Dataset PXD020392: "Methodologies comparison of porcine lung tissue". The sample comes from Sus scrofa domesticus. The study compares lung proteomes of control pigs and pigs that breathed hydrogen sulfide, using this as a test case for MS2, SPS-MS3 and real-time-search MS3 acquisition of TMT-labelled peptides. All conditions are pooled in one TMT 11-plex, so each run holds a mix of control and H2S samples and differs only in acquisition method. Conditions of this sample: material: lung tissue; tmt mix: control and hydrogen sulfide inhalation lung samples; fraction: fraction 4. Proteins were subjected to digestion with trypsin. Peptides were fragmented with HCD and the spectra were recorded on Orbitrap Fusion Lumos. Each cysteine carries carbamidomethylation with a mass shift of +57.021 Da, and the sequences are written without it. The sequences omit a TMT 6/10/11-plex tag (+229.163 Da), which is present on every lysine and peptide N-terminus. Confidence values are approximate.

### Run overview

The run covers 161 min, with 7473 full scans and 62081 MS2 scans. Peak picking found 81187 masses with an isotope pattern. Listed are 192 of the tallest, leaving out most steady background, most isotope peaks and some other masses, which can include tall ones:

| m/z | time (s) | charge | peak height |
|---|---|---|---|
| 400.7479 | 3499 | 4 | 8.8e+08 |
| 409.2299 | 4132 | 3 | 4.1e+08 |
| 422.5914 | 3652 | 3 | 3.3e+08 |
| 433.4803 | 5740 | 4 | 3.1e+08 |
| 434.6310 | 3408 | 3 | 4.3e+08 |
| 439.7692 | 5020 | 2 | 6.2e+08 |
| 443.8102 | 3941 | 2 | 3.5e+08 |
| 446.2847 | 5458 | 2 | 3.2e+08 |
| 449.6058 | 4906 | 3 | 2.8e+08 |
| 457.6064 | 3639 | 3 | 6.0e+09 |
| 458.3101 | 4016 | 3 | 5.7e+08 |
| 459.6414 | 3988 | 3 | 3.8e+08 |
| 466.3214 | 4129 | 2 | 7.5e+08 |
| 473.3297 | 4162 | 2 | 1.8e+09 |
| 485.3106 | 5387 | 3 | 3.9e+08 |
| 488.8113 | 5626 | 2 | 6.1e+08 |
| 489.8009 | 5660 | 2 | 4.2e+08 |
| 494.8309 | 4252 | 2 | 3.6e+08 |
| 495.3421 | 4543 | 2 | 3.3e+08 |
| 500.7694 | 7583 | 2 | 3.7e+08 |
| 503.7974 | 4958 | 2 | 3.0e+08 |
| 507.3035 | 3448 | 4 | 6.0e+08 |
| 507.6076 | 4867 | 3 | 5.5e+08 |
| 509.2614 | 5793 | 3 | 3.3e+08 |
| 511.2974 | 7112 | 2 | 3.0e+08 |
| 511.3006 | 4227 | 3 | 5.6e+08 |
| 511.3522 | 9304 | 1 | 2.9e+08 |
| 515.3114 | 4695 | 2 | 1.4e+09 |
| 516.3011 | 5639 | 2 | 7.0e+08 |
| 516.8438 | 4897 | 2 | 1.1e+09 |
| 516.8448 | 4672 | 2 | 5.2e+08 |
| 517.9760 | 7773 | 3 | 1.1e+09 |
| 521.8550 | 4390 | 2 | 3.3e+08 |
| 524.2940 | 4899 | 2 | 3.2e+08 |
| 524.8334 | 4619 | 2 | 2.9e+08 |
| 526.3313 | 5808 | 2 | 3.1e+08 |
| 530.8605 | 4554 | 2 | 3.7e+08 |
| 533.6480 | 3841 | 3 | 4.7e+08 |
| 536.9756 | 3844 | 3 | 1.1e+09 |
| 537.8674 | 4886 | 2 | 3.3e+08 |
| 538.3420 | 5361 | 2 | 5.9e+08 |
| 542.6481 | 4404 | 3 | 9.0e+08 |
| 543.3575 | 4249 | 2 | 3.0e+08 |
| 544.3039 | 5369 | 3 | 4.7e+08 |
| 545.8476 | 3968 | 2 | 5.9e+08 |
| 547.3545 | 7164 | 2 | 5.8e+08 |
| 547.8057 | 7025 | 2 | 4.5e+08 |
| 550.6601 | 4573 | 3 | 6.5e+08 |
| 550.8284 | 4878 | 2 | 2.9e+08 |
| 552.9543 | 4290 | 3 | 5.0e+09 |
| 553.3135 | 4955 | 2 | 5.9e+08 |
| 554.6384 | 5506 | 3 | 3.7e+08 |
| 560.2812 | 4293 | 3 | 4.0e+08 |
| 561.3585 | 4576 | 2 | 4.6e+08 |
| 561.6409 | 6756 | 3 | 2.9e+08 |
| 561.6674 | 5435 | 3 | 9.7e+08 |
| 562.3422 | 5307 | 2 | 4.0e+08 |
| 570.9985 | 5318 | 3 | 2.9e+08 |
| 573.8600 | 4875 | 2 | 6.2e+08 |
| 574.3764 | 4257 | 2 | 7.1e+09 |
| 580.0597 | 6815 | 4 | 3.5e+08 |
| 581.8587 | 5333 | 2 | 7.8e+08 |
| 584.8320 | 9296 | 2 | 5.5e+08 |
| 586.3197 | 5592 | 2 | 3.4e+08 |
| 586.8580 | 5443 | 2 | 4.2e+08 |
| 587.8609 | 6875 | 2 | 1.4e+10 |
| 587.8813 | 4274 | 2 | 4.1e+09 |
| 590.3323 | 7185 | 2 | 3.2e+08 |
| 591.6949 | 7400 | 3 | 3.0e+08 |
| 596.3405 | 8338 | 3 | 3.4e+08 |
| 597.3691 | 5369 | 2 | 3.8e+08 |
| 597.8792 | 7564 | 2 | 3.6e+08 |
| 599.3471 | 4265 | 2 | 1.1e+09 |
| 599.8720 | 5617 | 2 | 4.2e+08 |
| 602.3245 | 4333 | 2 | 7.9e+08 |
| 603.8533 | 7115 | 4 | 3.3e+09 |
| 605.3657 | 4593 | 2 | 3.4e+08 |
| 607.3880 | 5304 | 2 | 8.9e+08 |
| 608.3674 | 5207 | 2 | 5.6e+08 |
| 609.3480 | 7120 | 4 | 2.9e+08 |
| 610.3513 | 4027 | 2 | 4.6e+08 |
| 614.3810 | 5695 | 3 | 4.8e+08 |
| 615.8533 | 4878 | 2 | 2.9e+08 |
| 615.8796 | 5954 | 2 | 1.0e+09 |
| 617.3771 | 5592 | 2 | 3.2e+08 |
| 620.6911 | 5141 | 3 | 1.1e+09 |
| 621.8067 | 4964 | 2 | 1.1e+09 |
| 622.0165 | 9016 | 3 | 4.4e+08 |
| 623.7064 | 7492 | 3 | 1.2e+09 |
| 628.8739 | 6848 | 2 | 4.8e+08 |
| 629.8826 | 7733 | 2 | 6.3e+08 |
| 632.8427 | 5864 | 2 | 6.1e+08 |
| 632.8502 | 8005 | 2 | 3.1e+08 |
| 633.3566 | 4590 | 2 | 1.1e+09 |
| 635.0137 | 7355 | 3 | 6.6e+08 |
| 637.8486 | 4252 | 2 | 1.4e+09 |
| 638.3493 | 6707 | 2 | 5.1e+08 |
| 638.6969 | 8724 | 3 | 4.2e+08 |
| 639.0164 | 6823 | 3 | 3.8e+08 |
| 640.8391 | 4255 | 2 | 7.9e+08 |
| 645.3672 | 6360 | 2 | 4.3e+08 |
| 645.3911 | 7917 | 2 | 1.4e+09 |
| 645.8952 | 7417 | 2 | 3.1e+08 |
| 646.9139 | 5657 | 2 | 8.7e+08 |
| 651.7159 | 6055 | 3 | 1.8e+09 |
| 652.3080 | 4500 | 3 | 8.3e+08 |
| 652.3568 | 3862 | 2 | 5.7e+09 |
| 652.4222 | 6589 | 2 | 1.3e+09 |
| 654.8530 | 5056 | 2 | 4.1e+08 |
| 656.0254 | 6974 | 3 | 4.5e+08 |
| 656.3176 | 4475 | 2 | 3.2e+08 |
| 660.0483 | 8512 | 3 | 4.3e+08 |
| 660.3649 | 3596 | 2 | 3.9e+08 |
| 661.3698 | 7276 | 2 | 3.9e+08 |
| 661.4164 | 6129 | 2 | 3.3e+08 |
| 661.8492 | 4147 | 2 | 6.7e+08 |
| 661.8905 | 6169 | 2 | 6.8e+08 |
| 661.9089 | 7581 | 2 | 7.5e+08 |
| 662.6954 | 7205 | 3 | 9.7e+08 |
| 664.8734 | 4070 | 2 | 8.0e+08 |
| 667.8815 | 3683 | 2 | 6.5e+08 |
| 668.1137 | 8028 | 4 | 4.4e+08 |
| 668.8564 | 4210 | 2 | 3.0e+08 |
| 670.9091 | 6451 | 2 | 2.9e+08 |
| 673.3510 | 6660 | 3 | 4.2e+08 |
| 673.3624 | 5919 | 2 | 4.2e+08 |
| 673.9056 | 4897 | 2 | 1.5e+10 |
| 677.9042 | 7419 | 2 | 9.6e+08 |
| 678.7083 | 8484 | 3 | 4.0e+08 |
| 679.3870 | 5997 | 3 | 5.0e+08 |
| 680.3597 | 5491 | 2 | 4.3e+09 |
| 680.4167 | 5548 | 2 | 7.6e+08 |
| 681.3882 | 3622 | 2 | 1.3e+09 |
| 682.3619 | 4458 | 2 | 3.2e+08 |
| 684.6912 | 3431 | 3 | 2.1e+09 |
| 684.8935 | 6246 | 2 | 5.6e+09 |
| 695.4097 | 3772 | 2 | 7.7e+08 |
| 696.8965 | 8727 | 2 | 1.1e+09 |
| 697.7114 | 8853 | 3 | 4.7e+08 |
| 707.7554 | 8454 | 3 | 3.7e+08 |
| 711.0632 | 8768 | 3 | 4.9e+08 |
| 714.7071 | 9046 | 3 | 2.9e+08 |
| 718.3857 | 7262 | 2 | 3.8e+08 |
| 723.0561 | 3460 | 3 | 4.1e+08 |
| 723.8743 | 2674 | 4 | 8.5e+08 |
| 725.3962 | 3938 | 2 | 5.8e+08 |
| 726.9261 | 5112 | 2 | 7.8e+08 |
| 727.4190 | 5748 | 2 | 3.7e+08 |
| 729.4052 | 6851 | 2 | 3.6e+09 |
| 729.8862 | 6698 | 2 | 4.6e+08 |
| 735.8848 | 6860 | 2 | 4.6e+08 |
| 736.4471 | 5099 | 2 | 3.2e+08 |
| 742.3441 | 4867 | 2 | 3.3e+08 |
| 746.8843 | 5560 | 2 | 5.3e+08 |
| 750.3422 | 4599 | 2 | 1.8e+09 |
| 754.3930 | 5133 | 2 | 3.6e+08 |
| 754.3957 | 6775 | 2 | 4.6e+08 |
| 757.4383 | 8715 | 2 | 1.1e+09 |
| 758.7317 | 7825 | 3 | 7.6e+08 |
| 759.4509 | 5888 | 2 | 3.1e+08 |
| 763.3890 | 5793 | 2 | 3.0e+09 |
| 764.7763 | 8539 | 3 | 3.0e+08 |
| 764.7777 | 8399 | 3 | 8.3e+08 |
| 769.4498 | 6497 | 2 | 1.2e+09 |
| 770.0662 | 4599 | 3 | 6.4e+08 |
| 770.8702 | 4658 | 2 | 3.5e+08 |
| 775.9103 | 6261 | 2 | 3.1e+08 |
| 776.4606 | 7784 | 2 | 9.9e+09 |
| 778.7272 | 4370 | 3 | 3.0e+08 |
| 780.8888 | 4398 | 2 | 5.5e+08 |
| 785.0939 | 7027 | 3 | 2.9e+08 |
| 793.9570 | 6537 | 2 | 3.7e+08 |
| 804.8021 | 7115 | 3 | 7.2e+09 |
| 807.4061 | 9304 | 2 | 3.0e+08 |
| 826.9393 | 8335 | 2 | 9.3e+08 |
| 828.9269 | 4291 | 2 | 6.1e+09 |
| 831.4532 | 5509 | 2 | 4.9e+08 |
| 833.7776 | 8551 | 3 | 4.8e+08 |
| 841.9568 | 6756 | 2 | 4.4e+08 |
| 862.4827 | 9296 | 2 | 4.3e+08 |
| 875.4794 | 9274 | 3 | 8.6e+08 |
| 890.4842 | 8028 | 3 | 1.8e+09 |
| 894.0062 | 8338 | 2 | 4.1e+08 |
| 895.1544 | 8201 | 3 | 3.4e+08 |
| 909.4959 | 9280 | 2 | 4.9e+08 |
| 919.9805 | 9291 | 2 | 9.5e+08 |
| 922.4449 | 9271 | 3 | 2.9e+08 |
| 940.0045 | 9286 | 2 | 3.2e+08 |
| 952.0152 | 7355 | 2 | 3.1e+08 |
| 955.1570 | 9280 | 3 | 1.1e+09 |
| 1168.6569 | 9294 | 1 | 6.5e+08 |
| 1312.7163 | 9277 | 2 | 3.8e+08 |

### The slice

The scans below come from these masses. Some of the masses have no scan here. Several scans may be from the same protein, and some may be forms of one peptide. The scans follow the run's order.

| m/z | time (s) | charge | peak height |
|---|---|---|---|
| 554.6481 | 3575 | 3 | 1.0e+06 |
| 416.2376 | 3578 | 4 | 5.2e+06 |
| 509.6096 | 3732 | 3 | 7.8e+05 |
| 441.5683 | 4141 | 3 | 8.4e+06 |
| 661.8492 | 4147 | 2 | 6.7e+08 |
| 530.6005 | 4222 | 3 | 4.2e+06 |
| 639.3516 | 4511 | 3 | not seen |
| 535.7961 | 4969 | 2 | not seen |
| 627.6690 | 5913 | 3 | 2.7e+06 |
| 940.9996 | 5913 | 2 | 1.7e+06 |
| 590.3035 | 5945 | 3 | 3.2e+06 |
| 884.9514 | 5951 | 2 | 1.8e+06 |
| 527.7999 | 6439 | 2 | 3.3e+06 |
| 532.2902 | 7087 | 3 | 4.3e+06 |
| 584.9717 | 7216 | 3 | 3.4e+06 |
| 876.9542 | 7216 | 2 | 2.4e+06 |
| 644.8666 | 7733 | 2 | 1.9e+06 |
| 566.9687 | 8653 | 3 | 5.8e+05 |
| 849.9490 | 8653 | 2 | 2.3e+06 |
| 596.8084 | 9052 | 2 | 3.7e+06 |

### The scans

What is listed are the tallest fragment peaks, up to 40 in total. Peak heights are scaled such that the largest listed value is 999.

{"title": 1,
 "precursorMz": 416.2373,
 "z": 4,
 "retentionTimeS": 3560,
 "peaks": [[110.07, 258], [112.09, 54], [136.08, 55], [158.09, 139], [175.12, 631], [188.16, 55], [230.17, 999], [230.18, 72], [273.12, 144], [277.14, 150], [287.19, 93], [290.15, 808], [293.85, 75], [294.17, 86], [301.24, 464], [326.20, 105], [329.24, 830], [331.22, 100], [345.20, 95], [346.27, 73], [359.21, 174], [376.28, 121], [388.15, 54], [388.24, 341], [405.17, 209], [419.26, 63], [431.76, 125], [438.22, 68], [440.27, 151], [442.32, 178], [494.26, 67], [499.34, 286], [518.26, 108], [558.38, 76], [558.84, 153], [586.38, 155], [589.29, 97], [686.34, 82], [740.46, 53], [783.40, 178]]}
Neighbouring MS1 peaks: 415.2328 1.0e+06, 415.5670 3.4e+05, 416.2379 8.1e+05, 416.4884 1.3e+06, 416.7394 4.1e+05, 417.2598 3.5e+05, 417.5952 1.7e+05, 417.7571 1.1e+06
Best candidate: VIGSHRPPALDDR, probability 99%
Annotation: {"Imm-H": 110.07, "Imm-R-NH3": 112.09, "y1-NH3": 158.09, "y1": 175.12, "whole tag": 230.17, "y2-NH3": 273.12, "y2": 290.15, "b6³⁺": 293.85, "internal-HR": 294.17, "a1": 301.24, "b7³⁺": 326.20, "b1": 329.24, "y3-NH3": 388.15, "y3": 405.17, "b6-NH3²⁺": 431.76, "internal-GSHR": 438.22, "b6²⁺": 440.27, "b2": 442.32, "internal-PPALD": 494.26, "b3": 499.34, "y4": 518.26, "a4": 558.38, "b4": 586.38, "y5": 589.29, "y6": 686.34, "y7": 783.40}

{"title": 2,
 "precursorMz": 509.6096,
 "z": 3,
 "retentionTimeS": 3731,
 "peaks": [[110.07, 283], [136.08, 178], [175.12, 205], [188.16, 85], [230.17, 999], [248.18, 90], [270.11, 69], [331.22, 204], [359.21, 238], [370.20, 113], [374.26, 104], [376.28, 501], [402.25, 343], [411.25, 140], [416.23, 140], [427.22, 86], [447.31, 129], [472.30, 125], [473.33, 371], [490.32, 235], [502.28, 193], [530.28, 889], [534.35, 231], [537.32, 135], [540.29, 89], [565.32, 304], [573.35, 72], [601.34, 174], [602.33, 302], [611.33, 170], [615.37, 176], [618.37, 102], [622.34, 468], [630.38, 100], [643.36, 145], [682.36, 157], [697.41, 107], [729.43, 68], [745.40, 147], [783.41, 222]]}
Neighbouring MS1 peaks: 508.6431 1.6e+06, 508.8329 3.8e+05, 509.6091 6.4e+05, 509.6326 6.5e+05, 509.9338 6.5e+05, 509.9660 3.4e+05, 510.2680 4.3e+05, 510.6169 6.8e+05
Best candidate: EGNITTAAEHVR, probability 99%
Annotation: {"Imm-H": 110.07, "y1": 175.12, "whole tag": 230.17, "a1": 331.22, "b1": 359.21, "y3": 411.25, "b2": 416.23, "a3": 502.28, "b3": 530.28, "y4": 540.29, "y5": 611.33, "a4": 615.37, "b4": 643.36, "y6": 682.36, "y7": 783.41}

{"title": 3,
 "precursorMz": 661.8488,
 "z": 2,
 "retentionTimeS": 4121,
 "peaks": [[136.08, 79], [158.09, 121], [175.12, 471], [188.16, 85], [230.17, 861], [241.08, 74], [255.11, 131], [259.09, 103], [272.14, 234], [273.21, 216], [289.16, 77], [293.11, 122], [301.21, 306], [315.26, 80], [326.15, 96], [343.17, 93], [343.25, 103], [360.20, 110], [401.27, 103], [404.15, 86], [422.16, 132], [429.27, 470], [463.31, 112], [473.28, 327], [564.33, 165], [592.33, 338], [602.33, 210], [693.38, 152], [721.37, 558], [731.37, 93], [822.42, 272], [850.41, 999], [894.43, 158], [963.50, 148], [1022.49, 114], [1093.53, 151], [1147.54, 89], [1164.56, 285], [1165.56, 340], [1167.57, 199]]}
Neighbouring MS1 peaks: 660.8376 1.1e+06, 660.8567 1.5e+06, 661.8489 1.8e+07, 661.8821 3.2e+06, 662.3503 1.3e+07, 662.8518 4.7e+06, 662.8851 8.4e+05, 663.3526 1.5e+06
Best candidate: AQYEEIANR, probability 99%
Annotation: {"Imm-Y": 136.08, "y1-NH3": 158.09, "y1": 175.12, "whole tag": 230.17, "internal-EE-H2O": 241.08, "internal-EE": 259.09, "y2-NH3": 272.14, "a1": 273.21, "y2": 289.16, "internal-YE": 293.11, "b1": 301.21, "y3-NH3": 343.17, "y3": 360.20, "a2": 401.27, "internal-YEE-H2O": 404.15, "internal-YEE": 422.16, "b2": 429.27, "y4": 473.28, "a3": 564.33, "b3": 592.33, "y5": 602.33, "a4": 693.38, "b4": 721.37, "y6": 731.37, "a5": 822.42, "b5": 850.41, "y7": 894.43, "b6": 963.50, "y8": 1022.49}

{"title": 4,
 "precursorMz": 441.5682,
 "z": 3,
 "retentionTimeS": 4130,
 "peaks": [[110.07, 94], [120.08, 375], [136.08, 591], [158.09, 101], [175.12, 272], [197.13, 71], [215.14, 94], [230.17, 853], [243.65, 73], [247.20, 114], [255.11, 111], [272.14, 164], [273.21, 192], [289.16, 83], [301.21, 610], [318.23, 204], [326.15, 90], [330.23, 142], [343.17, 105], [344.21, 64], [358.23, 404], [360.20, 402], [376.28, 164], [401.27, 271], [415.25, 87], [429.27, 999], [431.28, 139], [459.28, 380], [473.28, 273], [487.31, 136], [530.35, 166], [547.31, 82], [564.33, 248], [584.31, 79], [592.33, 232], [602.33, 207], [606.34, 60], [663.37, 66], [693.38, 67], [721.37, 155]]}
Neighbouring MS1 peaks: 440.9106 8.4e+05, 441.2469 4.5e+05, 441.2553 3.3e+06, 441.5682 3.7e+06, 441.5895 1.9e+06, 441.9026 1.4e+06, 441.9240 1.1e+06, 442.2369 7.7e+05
Same neutral mass as scan 3, at another charge and at about the same time. Shared peaks include that scan's b2, b3, b4, y1, y2, y3, y4 and y5.
Best candidate: AQYEEIANR, probability 99%
Annotation: {"Imm-Y": 136.08, "y1-NH3": 158.09, "y1": 175.12, "whole tag": 230.17, "y2-NH3": 272.14, "a1": 273.21, "y2": 289.16, "b1": 301.21, "y3-NH3": 343.17, "y3": 360.20, "a2": 401.27, "b2": 429.27, "y4": 473.28, "a3": 564.33, "y5-H2O": 584.31, "b3": 592.33, "y5": 602.33, "a4": 693.38, "b4": 721.37}

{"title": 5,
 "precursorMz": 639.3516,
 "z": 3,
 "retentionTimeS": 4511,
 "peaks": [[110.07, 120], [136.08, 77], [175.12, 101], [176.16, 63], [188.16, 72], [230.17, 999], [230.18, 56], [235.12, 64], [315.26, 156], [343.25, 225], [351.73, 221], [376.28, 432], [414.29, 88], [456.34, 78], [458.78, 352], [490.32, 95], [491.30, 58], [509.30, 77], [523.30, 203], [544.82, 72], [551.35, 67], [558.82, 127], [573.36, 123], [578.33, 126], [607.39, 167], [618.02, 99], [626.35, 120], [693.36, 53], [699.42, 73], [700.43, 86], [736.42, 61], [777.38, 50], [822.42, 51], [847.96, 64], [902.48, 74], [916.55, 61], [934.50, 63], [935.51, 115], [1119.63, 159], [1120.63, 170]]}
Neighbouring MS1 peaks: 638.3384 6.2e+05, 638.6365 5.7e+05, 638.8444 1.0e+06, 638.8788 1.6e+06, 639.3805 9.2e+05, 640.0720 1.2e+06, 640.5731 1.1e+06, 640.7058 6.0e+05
Best candidate: KDVDEAYM[Oxidation]NK, probability 99%
Annotation: {"Imm-Y": 136.08, "whole tag": 230.17, "b2²⁺": 351.73, "y1": 376.28, "b4²⁺": 458.78, "y2": 490.32, "b5²⁺": 523.30, "b6²⁺": 558.82, "y3-CH4SO": 573.36, "precursor-CH4SO³⁺": 618.02, "y4-CH4SO": 736.42, "b4": 916.55}
Probable second peptide in the scan: IIQDSDK, 2+, precursor 638.88. Ions: b2 456.34, y2 491.30, y3 578.33, y4 693.36, b4 699.42, y6 934.50

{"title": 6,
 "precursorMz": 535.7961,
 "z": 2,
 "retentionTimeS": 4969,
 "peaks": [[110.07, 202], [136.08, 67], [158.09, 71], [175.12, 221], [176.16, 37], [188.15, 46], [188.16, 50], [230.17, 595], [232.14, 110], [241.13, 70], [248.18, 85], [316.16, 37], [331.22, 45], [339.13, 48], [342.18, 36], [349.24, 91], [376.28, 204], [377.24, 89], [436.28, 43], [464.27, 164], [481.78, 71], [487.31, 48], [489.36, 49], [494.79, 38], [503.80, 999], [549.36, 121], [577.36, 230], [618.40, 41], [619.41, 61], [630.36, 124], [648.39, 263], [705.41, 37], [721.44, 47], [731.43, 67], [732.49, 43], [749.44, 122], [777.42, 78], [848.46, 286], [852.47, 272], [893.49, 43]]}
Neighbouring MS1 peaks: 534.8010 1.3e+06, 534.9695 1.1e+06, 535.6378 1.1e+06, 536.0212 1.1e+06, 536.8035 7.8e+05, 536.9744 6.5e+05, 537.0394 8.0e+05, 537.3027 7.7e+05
Best candidate: FSLATM[Oxidation]R, probability 99%
Annotation: {"y1-NH3": 158.09, "y1": 175.12, "whole tag": 230.17, "a1": 349.24, "b1": 377.24, "a2": 436.28, "b2": 464.27, "precursor-CH4SO²⁺": 503.80, "a3": 549.36, "b3": 577.36, "y6-CH4SO": 630.36, "b4": 648.39, "a5": 721.44, "b5-H2O": 731.43, "b5": 749.44}

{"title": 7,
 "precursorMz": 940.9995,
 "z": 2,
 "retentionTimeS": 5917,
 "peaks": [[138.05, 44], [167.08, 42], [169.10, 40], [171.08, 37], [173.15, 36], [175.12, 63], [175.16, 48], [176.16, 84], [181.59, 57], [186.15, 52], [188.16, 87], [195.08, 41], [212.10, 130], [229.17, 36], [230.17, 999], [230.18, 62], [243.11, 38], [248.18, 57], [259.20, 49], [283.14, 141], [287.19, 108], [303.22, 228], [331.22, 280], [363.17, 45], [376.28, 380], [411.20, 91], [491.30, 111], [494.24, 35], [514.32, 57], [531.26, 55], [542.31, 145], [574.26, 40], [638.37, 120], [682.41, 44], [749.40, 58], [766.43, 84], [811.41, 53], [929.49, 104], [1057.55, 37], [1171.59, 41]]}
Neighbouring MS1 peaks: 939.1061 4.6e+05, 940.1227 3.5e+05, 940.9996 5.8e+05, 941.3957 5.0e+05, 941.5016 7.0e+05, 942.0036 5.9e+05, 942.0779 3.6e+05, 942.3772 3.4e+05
Best candidate: TPNPANQYQFDK, probability 99%
Annotation: {"whole tag": 230.17, "internal-NPA": 283.14, "a1": 303.22, "b1": 331.22, "y1": 376.28, "internal-PANQ": 411.20, "y2": 491.30, "internal-PNPAN": 494.24, "a3": 514.32, "b3": 542.31, "internal-PANQY": 574.26, "y3": 638.37, "y4-NH3": 749.40, "y4": 766.43, "y5": 929.49, "y6": 1057.55, "y7": 1171.59}

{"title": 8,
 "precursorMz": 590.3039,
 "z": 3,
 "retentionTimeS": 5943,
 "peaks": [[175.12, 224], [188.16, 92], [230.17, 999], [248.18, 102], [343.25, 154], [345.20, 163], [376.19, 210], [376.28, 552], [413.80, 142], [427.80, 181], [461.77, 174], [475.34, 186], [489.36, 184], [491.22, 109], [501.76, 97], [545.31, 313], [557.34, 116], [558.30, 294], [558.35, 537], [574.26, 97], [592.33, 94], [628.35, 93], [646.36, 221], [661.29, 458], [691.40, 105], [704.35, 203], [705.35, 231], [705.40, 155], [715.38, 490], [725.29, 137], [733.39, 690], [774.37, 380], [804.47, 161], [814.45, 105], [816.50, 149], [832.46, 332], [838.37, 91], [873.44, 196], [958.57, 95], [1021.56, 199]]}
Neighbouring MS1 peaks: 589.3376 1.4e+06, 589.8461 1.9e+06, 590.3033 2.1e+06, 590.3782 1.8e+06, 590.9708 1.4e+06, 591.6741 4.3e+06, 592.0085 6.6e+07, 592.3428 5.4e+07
Best candidate: ISDTSVVLSM[Oxidation]DNSR, probability 99%
Annotation: {"y1": 175.12, "whole tag": 230.17, "b1": 343.25, "y3": 376.19, "y4": 491.22, "b3": 545.31, "y5-CH4SO": 574.26, "b4-H2O": 628.35, "b4": 646.36, "y6-CH4SO": 661.29, "a5": 705.40, "b5-H2O": 715.38, "y6": 725.29, "b5": 733.39, "y7-CH4SO": 774.37, "a6": 804.47, "b6-H2O": 814.45, "b6": 832.46, "y7": 838.37, "y8-CH4SO": 873.44}

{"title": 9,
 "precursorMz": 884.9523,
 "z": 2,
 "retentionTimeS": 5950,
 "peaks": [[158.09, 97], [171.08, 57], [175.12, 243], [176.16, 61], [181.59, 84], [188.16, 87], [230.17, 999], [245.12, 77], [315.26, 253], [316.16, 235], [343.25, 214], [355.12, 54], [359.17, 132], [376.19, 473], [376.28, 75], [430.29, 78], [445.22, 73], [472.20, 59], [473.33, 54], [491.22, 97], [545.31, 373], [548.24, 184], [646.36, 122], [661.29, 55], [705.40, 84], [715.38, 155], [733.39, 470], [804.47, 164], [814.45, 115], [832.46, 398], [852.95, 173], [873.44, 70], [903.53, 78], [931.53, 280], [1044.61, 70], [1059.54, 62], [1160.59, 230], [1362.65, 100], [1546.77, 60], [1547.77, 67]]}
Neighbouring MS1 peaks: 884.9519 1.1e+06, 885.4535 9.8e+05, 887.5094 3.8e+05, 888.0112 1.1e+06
Same neutral mass as scan 8, at another charge and at about the same time. Recurring here: that scan's b1, b3, b4, b5, b6, y1, y3 and y4.
Best candidate: ISDTSVVLSM[Oxidation]DNSR, probability 99%
Annotation: {"y1-NH3": 158.09, "y1": 175.12, "whole tag": 230.17, "y2-NH3": 245.12, "a1": 315.26, "b1": 343.25, "y3-NH3": 359.17, "y3": 376.19, "b2": 430.29, "y4": 491.22, "b3": 545.31, "b4": 646.36, "y6-CH4SO": 661.29, "a5": 705.40, "b5-H2O": 715.38, "b5": 733.39, "a6": 804.47, "b6-H2O": 814.45, "b6": 832.46, "precursor-CH4SO²⁺": 852.95, "y8-CH4SO": 873.44, "a7": 903.53, "b7": 931.53, "b8": 1044.61, "y10-CH4SO": 1059.54, "y11-CH4SO": 1160.59, "y13-CH4SO": 1362.65}

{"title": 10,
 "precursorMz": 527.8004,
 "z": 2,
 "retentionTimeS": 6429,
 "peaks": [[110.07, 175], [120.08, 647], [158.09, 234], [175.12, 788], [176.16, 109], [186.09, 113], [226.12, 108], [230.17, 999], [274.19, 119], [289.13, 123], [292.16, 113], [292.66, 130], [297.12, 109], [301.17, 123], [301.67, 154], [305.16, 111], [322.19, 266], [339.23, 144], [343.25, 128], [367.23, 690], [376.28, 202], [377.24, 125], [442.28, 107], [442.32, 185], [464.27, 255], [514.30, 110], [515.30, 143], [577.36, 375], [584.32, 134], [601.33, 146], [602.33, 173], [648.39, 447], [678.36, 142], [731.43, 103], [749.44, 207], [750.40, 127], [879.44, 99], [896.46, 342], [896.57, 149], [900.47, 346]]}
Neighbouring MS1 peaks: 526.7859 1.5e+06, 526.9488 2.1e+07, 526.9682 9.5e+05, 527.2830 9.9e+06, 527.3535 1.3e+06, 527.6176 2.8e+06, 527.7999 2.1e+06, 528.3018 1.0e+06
Relative to scan 6, the neutral mass is about 15.99 Da lighter. Shared peaks include scan 6's b1, b2, b3, b4, b5 and y1.
Best candidate: FSLATMR, probability 99%
Annotation: {"Imm-F": 120.08, "y1-NH3": 158.09, "y1": 175.12, "whole tag": 230.17, "y2-NH3": 289.13, "b1": 377.24, "b2": 464.27, "b3": 577.36, "b4": 648.39, "y6": 678.36, "b5-H2O": 731.43, "b5": 749.44}

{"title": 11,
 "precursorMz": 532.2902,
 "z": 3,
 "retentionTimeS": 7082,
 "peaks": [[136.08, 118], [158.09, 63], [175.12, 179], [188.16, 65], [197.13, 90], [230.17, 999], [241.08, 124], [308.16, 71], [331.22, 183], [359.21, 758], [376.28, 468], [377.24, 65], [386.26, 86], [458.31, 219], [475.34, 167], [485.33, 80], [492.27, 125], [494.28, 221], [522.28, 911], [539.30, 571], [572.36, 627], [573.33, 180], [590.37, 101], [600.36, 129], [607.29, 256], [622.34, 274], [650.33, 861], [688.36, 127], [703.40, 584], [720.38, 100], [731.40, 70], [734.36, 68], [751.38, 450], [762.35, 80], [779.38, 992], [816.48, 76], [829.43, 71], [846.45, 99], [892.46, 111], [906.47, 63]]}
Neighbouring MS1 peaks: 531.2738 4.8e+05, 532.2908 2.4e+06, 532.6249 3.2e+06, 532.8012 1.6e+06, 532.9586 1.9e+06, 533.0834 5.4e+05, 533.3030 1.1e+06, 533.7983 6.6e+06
Best candidate: EYQELMN[Ammonia-loss]VK, probability 75%
Annotation: {"Imm-Y": 136.08, "whole tag": 230.17, "a1": 331.22, "b1": 359.21, "y1": 376.28, "y2": 475.34, "a2": 494.28, "b2": 522.28, "y3": 572.36, "a3": 622.34, "b3": 650.33, "y4": 703.40, "a4": 751.38, "b4-NH3": 762.35, "b4": 779.38, "y5": 816.48, "b5": 892.46}

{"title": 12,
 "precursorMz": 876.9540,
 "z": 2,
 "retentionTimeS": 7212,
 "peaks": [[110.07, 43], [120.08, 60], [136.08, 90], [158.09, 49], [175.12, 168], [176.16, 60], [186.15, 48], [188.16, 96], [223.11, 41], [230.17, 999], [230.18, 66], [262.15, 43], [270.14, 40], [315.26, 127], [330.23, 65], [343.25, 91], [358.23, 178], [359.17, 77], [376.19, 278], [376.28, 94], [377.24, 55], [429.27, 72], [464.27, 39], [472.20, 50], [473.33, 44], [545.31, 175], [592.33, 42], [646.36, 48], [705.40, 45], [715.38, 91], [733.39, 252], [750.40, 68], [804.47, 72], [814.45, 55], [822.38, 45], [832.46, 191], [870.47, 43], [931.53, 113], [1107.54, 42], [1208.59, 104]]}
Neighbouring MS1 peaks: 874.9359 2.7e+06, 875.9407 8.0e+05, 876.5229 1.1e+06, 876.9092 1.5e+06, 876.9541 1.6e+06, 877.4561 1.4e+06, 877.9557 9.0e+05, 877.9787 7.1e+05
Against scan 8, the neutral mass is about 16.00 Da lighter. Recurring here: that scan's b1, b3, b4, b5, b6, y1 and y3. Moved by the same mass: scan 8's y7 to 822.38.
Best candidate: ISDTSVVLSMDNSR, probability 99%
Annotation: {"y1-NH3": 158.09, "y1": 175.12, "whole tag": 230.17, "y2": 262.15, "a1": 315.26, "b1": 343.25, "y3-NH3": 359.17, "y3": 376.19, "b3": 545.31, "b4": 646.36, "a5": 705.40, "b5-H2O": 715.38, "b5": 733.39, "a6": 804.47, "b6-H2O": 814.45, "y7": 822.38, "b6": 832.46, "b7": 931.53, "y10": 1107.54, "y11": 1208.59}

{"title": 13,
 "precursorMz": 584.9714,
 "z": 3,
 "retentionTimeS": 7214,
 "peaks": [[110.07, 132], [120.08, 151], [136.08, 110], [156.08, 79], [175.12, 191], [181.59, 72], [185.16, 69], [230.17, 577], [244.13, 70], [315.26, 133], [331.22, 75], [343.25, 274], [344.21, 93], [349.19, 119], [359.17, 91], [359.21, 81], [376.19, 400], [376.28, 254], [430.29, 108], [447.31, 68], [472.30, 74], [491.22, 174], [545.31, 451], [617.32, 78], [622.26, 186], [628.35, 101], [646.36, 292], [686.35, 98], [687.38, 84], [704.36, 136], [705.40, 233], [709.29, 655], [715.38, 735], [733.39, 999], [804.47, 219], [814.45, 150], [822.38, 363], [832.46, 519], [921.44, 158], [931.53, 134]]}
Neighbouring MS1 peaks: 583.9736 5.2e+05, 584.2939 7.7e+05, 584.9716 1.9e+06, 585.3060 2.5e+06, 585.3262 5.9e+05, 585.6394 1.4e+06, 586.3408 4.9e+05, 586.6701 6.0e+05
Same neutral mass as scan 12, in a different charge state and at about the same time. Shared peaks include that scan's b3, b4, b5, b6, b7, y1, y3 and y7.
Best candidate: ISDTSVVLSMDNSR, probability 99%
Annotation: {"y1": 175.12, "whole tag": 230.17, "a1": 315.26, "b1": 343.25, "y3-NH3": 359.17, "y3": 376.19, "b2": 430.29, "y4": 491.22, "b3": 545.31, "y5": 622.26, "b4-H2O": 628.35, "b4": 646.36, "a5": 705.40, "y6": 709.29, "b5-H2O": 715.38, "b5": 733.39, "a6": 804.47, "b6-H2O": 814.45, "y7": 822.38, "b6": 832.46, "y8": 921.44, "b7": 931.53}

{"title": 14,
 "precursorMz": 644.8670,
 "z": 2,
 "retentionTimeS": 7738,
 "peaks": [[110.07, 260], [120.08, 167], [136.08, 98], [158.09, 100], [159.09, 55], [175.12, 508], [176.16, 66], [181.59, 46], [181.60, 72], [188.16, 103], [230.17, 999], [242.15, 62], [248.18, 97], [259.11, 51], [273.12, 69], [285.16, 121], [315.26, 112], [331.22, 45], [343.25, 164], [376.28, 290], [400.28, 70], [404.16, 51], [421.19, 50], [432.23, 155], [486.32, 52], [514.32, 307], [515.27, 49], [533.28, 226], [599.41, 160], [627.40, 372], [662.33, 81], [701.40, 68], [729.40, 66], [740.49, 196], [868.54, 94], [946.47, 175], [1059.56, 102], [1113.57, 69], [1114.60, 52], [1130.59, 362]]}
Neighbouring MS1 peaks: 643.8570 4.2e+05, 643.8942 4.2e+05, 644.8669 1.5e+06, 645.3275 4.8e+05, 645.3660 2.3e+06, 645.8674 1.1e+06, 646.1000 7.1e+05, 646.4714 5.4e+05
Best candidate: LGNLLQMDR, probability 50% or LGNILQMDR, probability 50%
I/L variants: identical fragment masses.
Annotation for the first candidate: {"y1-NH3": 158.09, "y1": 175.12, "whole tag": 230.17, "y2-NH3": 273.12, "internal-GNL": 285.16, "a1": 315.26, "b1": 343.25, "b2": 400.28, "y3-NH3": 404.16, "y3": 421.19, "a3": 486.32, "b3": 514.32, "a4": 599.41, "b4": 627.40, "y5": 662.33, "b5": 740.49, "b6": 868.54, "y8": 946.47, "b8": 1114.60}

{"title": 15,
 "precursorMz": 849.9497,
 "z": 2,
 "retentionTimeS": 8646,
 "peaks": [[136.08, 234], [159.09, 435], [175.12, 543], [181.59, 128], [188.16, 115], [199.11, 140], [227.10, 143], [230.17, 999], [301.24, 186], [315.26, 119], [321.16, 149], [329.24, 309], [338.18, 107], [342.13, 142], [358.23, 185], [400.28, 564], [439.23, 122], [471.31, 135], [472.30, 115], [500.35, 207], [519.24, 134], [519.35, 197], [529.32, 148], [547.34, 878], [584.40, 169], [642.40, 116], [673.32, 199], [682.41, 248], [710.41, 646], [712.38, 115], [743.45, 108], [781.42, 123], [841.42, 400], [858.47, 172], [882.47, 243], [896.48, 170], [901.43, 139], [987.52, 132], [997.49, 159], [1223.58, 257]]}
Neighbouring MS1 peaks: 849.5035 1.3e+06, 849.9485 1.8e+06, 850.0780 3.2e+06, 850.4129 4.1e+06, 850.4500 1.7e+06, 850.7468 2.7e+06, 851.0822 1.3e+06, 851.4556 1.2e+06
Best candidate: LEGLTDEINFYR, probability 99%
Annotation: {"Imm-Y": 136.08, "y1": 175.12, "whole tag": 230.17, "a1": 315.26, "y2-NH3": 321.16, "y2": 338.18, "b2": 472.30, "b3": 529.32, "b4": 642.40, "y5": 712.38, "b5": 743.45, "y6": 841.42, "b6": 858.47, "b7": 987.52}
Probable second peptide in the scan: VAFYWEGNEPEDTTQITYR, 3+, precursor 850.08. Ions: b2 400.28, y3 439.23, b3 547.34, b4 710.41, y6 781.42, y7 882.47, b5 896.48, y8 997.49, y10 1223.58

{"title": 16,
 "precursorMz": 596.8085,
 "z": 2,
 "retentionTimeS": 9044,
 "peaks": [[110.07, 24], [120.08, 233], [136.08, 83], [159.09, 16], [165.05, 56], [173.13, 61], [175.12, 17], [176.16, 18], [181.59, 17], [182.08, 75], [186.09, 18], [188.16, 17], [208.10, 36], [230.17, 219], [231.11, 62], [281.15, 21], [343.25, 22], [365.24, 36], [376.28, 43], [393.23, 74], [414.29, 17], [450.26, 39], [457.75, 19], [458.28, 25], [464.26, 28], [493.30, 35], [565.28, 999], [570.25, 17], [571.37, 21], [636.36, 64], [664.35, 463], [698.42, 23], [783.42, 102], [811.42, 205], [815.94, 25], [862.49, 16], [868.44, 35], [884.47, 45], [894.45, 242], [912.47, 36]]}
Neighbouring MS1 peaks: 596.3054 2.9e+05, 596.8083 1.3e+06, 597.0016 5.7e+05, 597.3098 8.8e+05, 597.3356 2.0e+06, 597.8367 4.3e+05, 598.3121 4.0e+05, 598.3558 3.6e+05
Best candidate: YGDVFTVY, probability 99%
Annotation: {"Imm-F": 120.08, "Imm-Y": 136.08, "y1": 182.08, "whole tag": 230.17, "y2": 281.15, "a1": 365.24, "b1": 393.23, "b2": 450.26, "b3": 565.28, "a4": 636.36, "b4": 664.35, "a5": 783.42, "b5": 811.42, "a6": 884.47, "b6-H2O": 894.45, "b6": 912.47}

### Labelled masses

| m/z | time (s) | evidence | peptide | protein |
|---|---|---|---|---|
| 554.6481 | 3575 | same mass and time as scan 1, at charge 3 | VIGSHRPPALDDR | CYP2B6B |
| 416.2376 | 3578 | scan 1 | VIGSHRPPALDDR | CYP2B6B |
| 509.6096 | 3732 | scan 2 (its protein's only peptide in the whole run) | EGNITTAAEHVR | TTC21A (rests on one peptide) |
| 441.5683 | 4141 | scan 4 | AQYEEIANR | KRT4 (or a close relative) |
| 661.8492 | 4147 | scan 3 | AQYEEIANR | KRT4 (or a close relative) |
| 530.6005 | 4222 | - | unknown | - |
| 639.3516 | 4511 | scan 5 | KDVDEAYM[Oxidation]NK | KRT4 (or a close relative) |
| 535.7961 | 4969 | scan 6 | FSLATM[Oxidation]R | CYP2B6B |
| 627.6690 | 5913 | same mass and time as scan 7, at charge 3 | TPNPANQYQFDK | THOC5 |
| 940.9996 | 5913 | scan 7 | TPNPANQYQFDK | THOC5 |
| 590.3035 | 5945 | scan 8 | ISDTSVVLSM[Oxidation]DNSR | KRT4 (or a close relative) |
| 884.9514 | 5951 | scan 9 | ISDTSVVLSM[Oxidation]DNSR | KRT4 (or a close relative) |
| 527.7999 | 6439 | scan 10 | FSLATMR | CYP2B6B |
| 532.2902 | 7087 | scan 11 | EYQELMN[Ammonia-loss]VK (uncertain) | KRT4 (or a close relative), if the peptide is right |
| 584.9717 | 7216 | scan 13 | ISDTSVVLSMDNSR | KRT4 (or a close relative) |
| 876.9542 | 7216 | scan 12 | ISDTSVVLSMDNSR | KRT4 (or a close relative) |
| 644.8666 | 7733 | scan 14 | LGNLLQMDR (I or L uncertain) | CYP2B6B |
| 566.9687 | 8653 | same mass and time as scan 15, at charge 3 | LEGLTDEINFYR | KRT4 (or a close relative) |
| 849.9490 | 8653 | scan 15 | LEGLTDEINFYR | KRT4 (or a close relative) |
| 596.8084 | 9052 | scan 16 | YGDVFTVY | CYP2B6B |

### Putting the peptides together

- Scans 1, 6, 10, 14 and 16: 4 peptides of Cytochrome P450 family 2 subfamily B member 6A (CYP2B6B, A0A5G2QSM2). These scans cover residues 40-48, 62-69, 127-133 and 331-343 of its 554 residues.
- Scans 3, 4, 5, 8, 9, 12, 13 and 15: 4 peptides of Keratin, type II cytoskeletal 8 (KRT4, A0A8D0U081). These scans cover residues 184-193, 200-211, 225-238 and 251-259 of its 542 residues. Scan 11 may belong here too.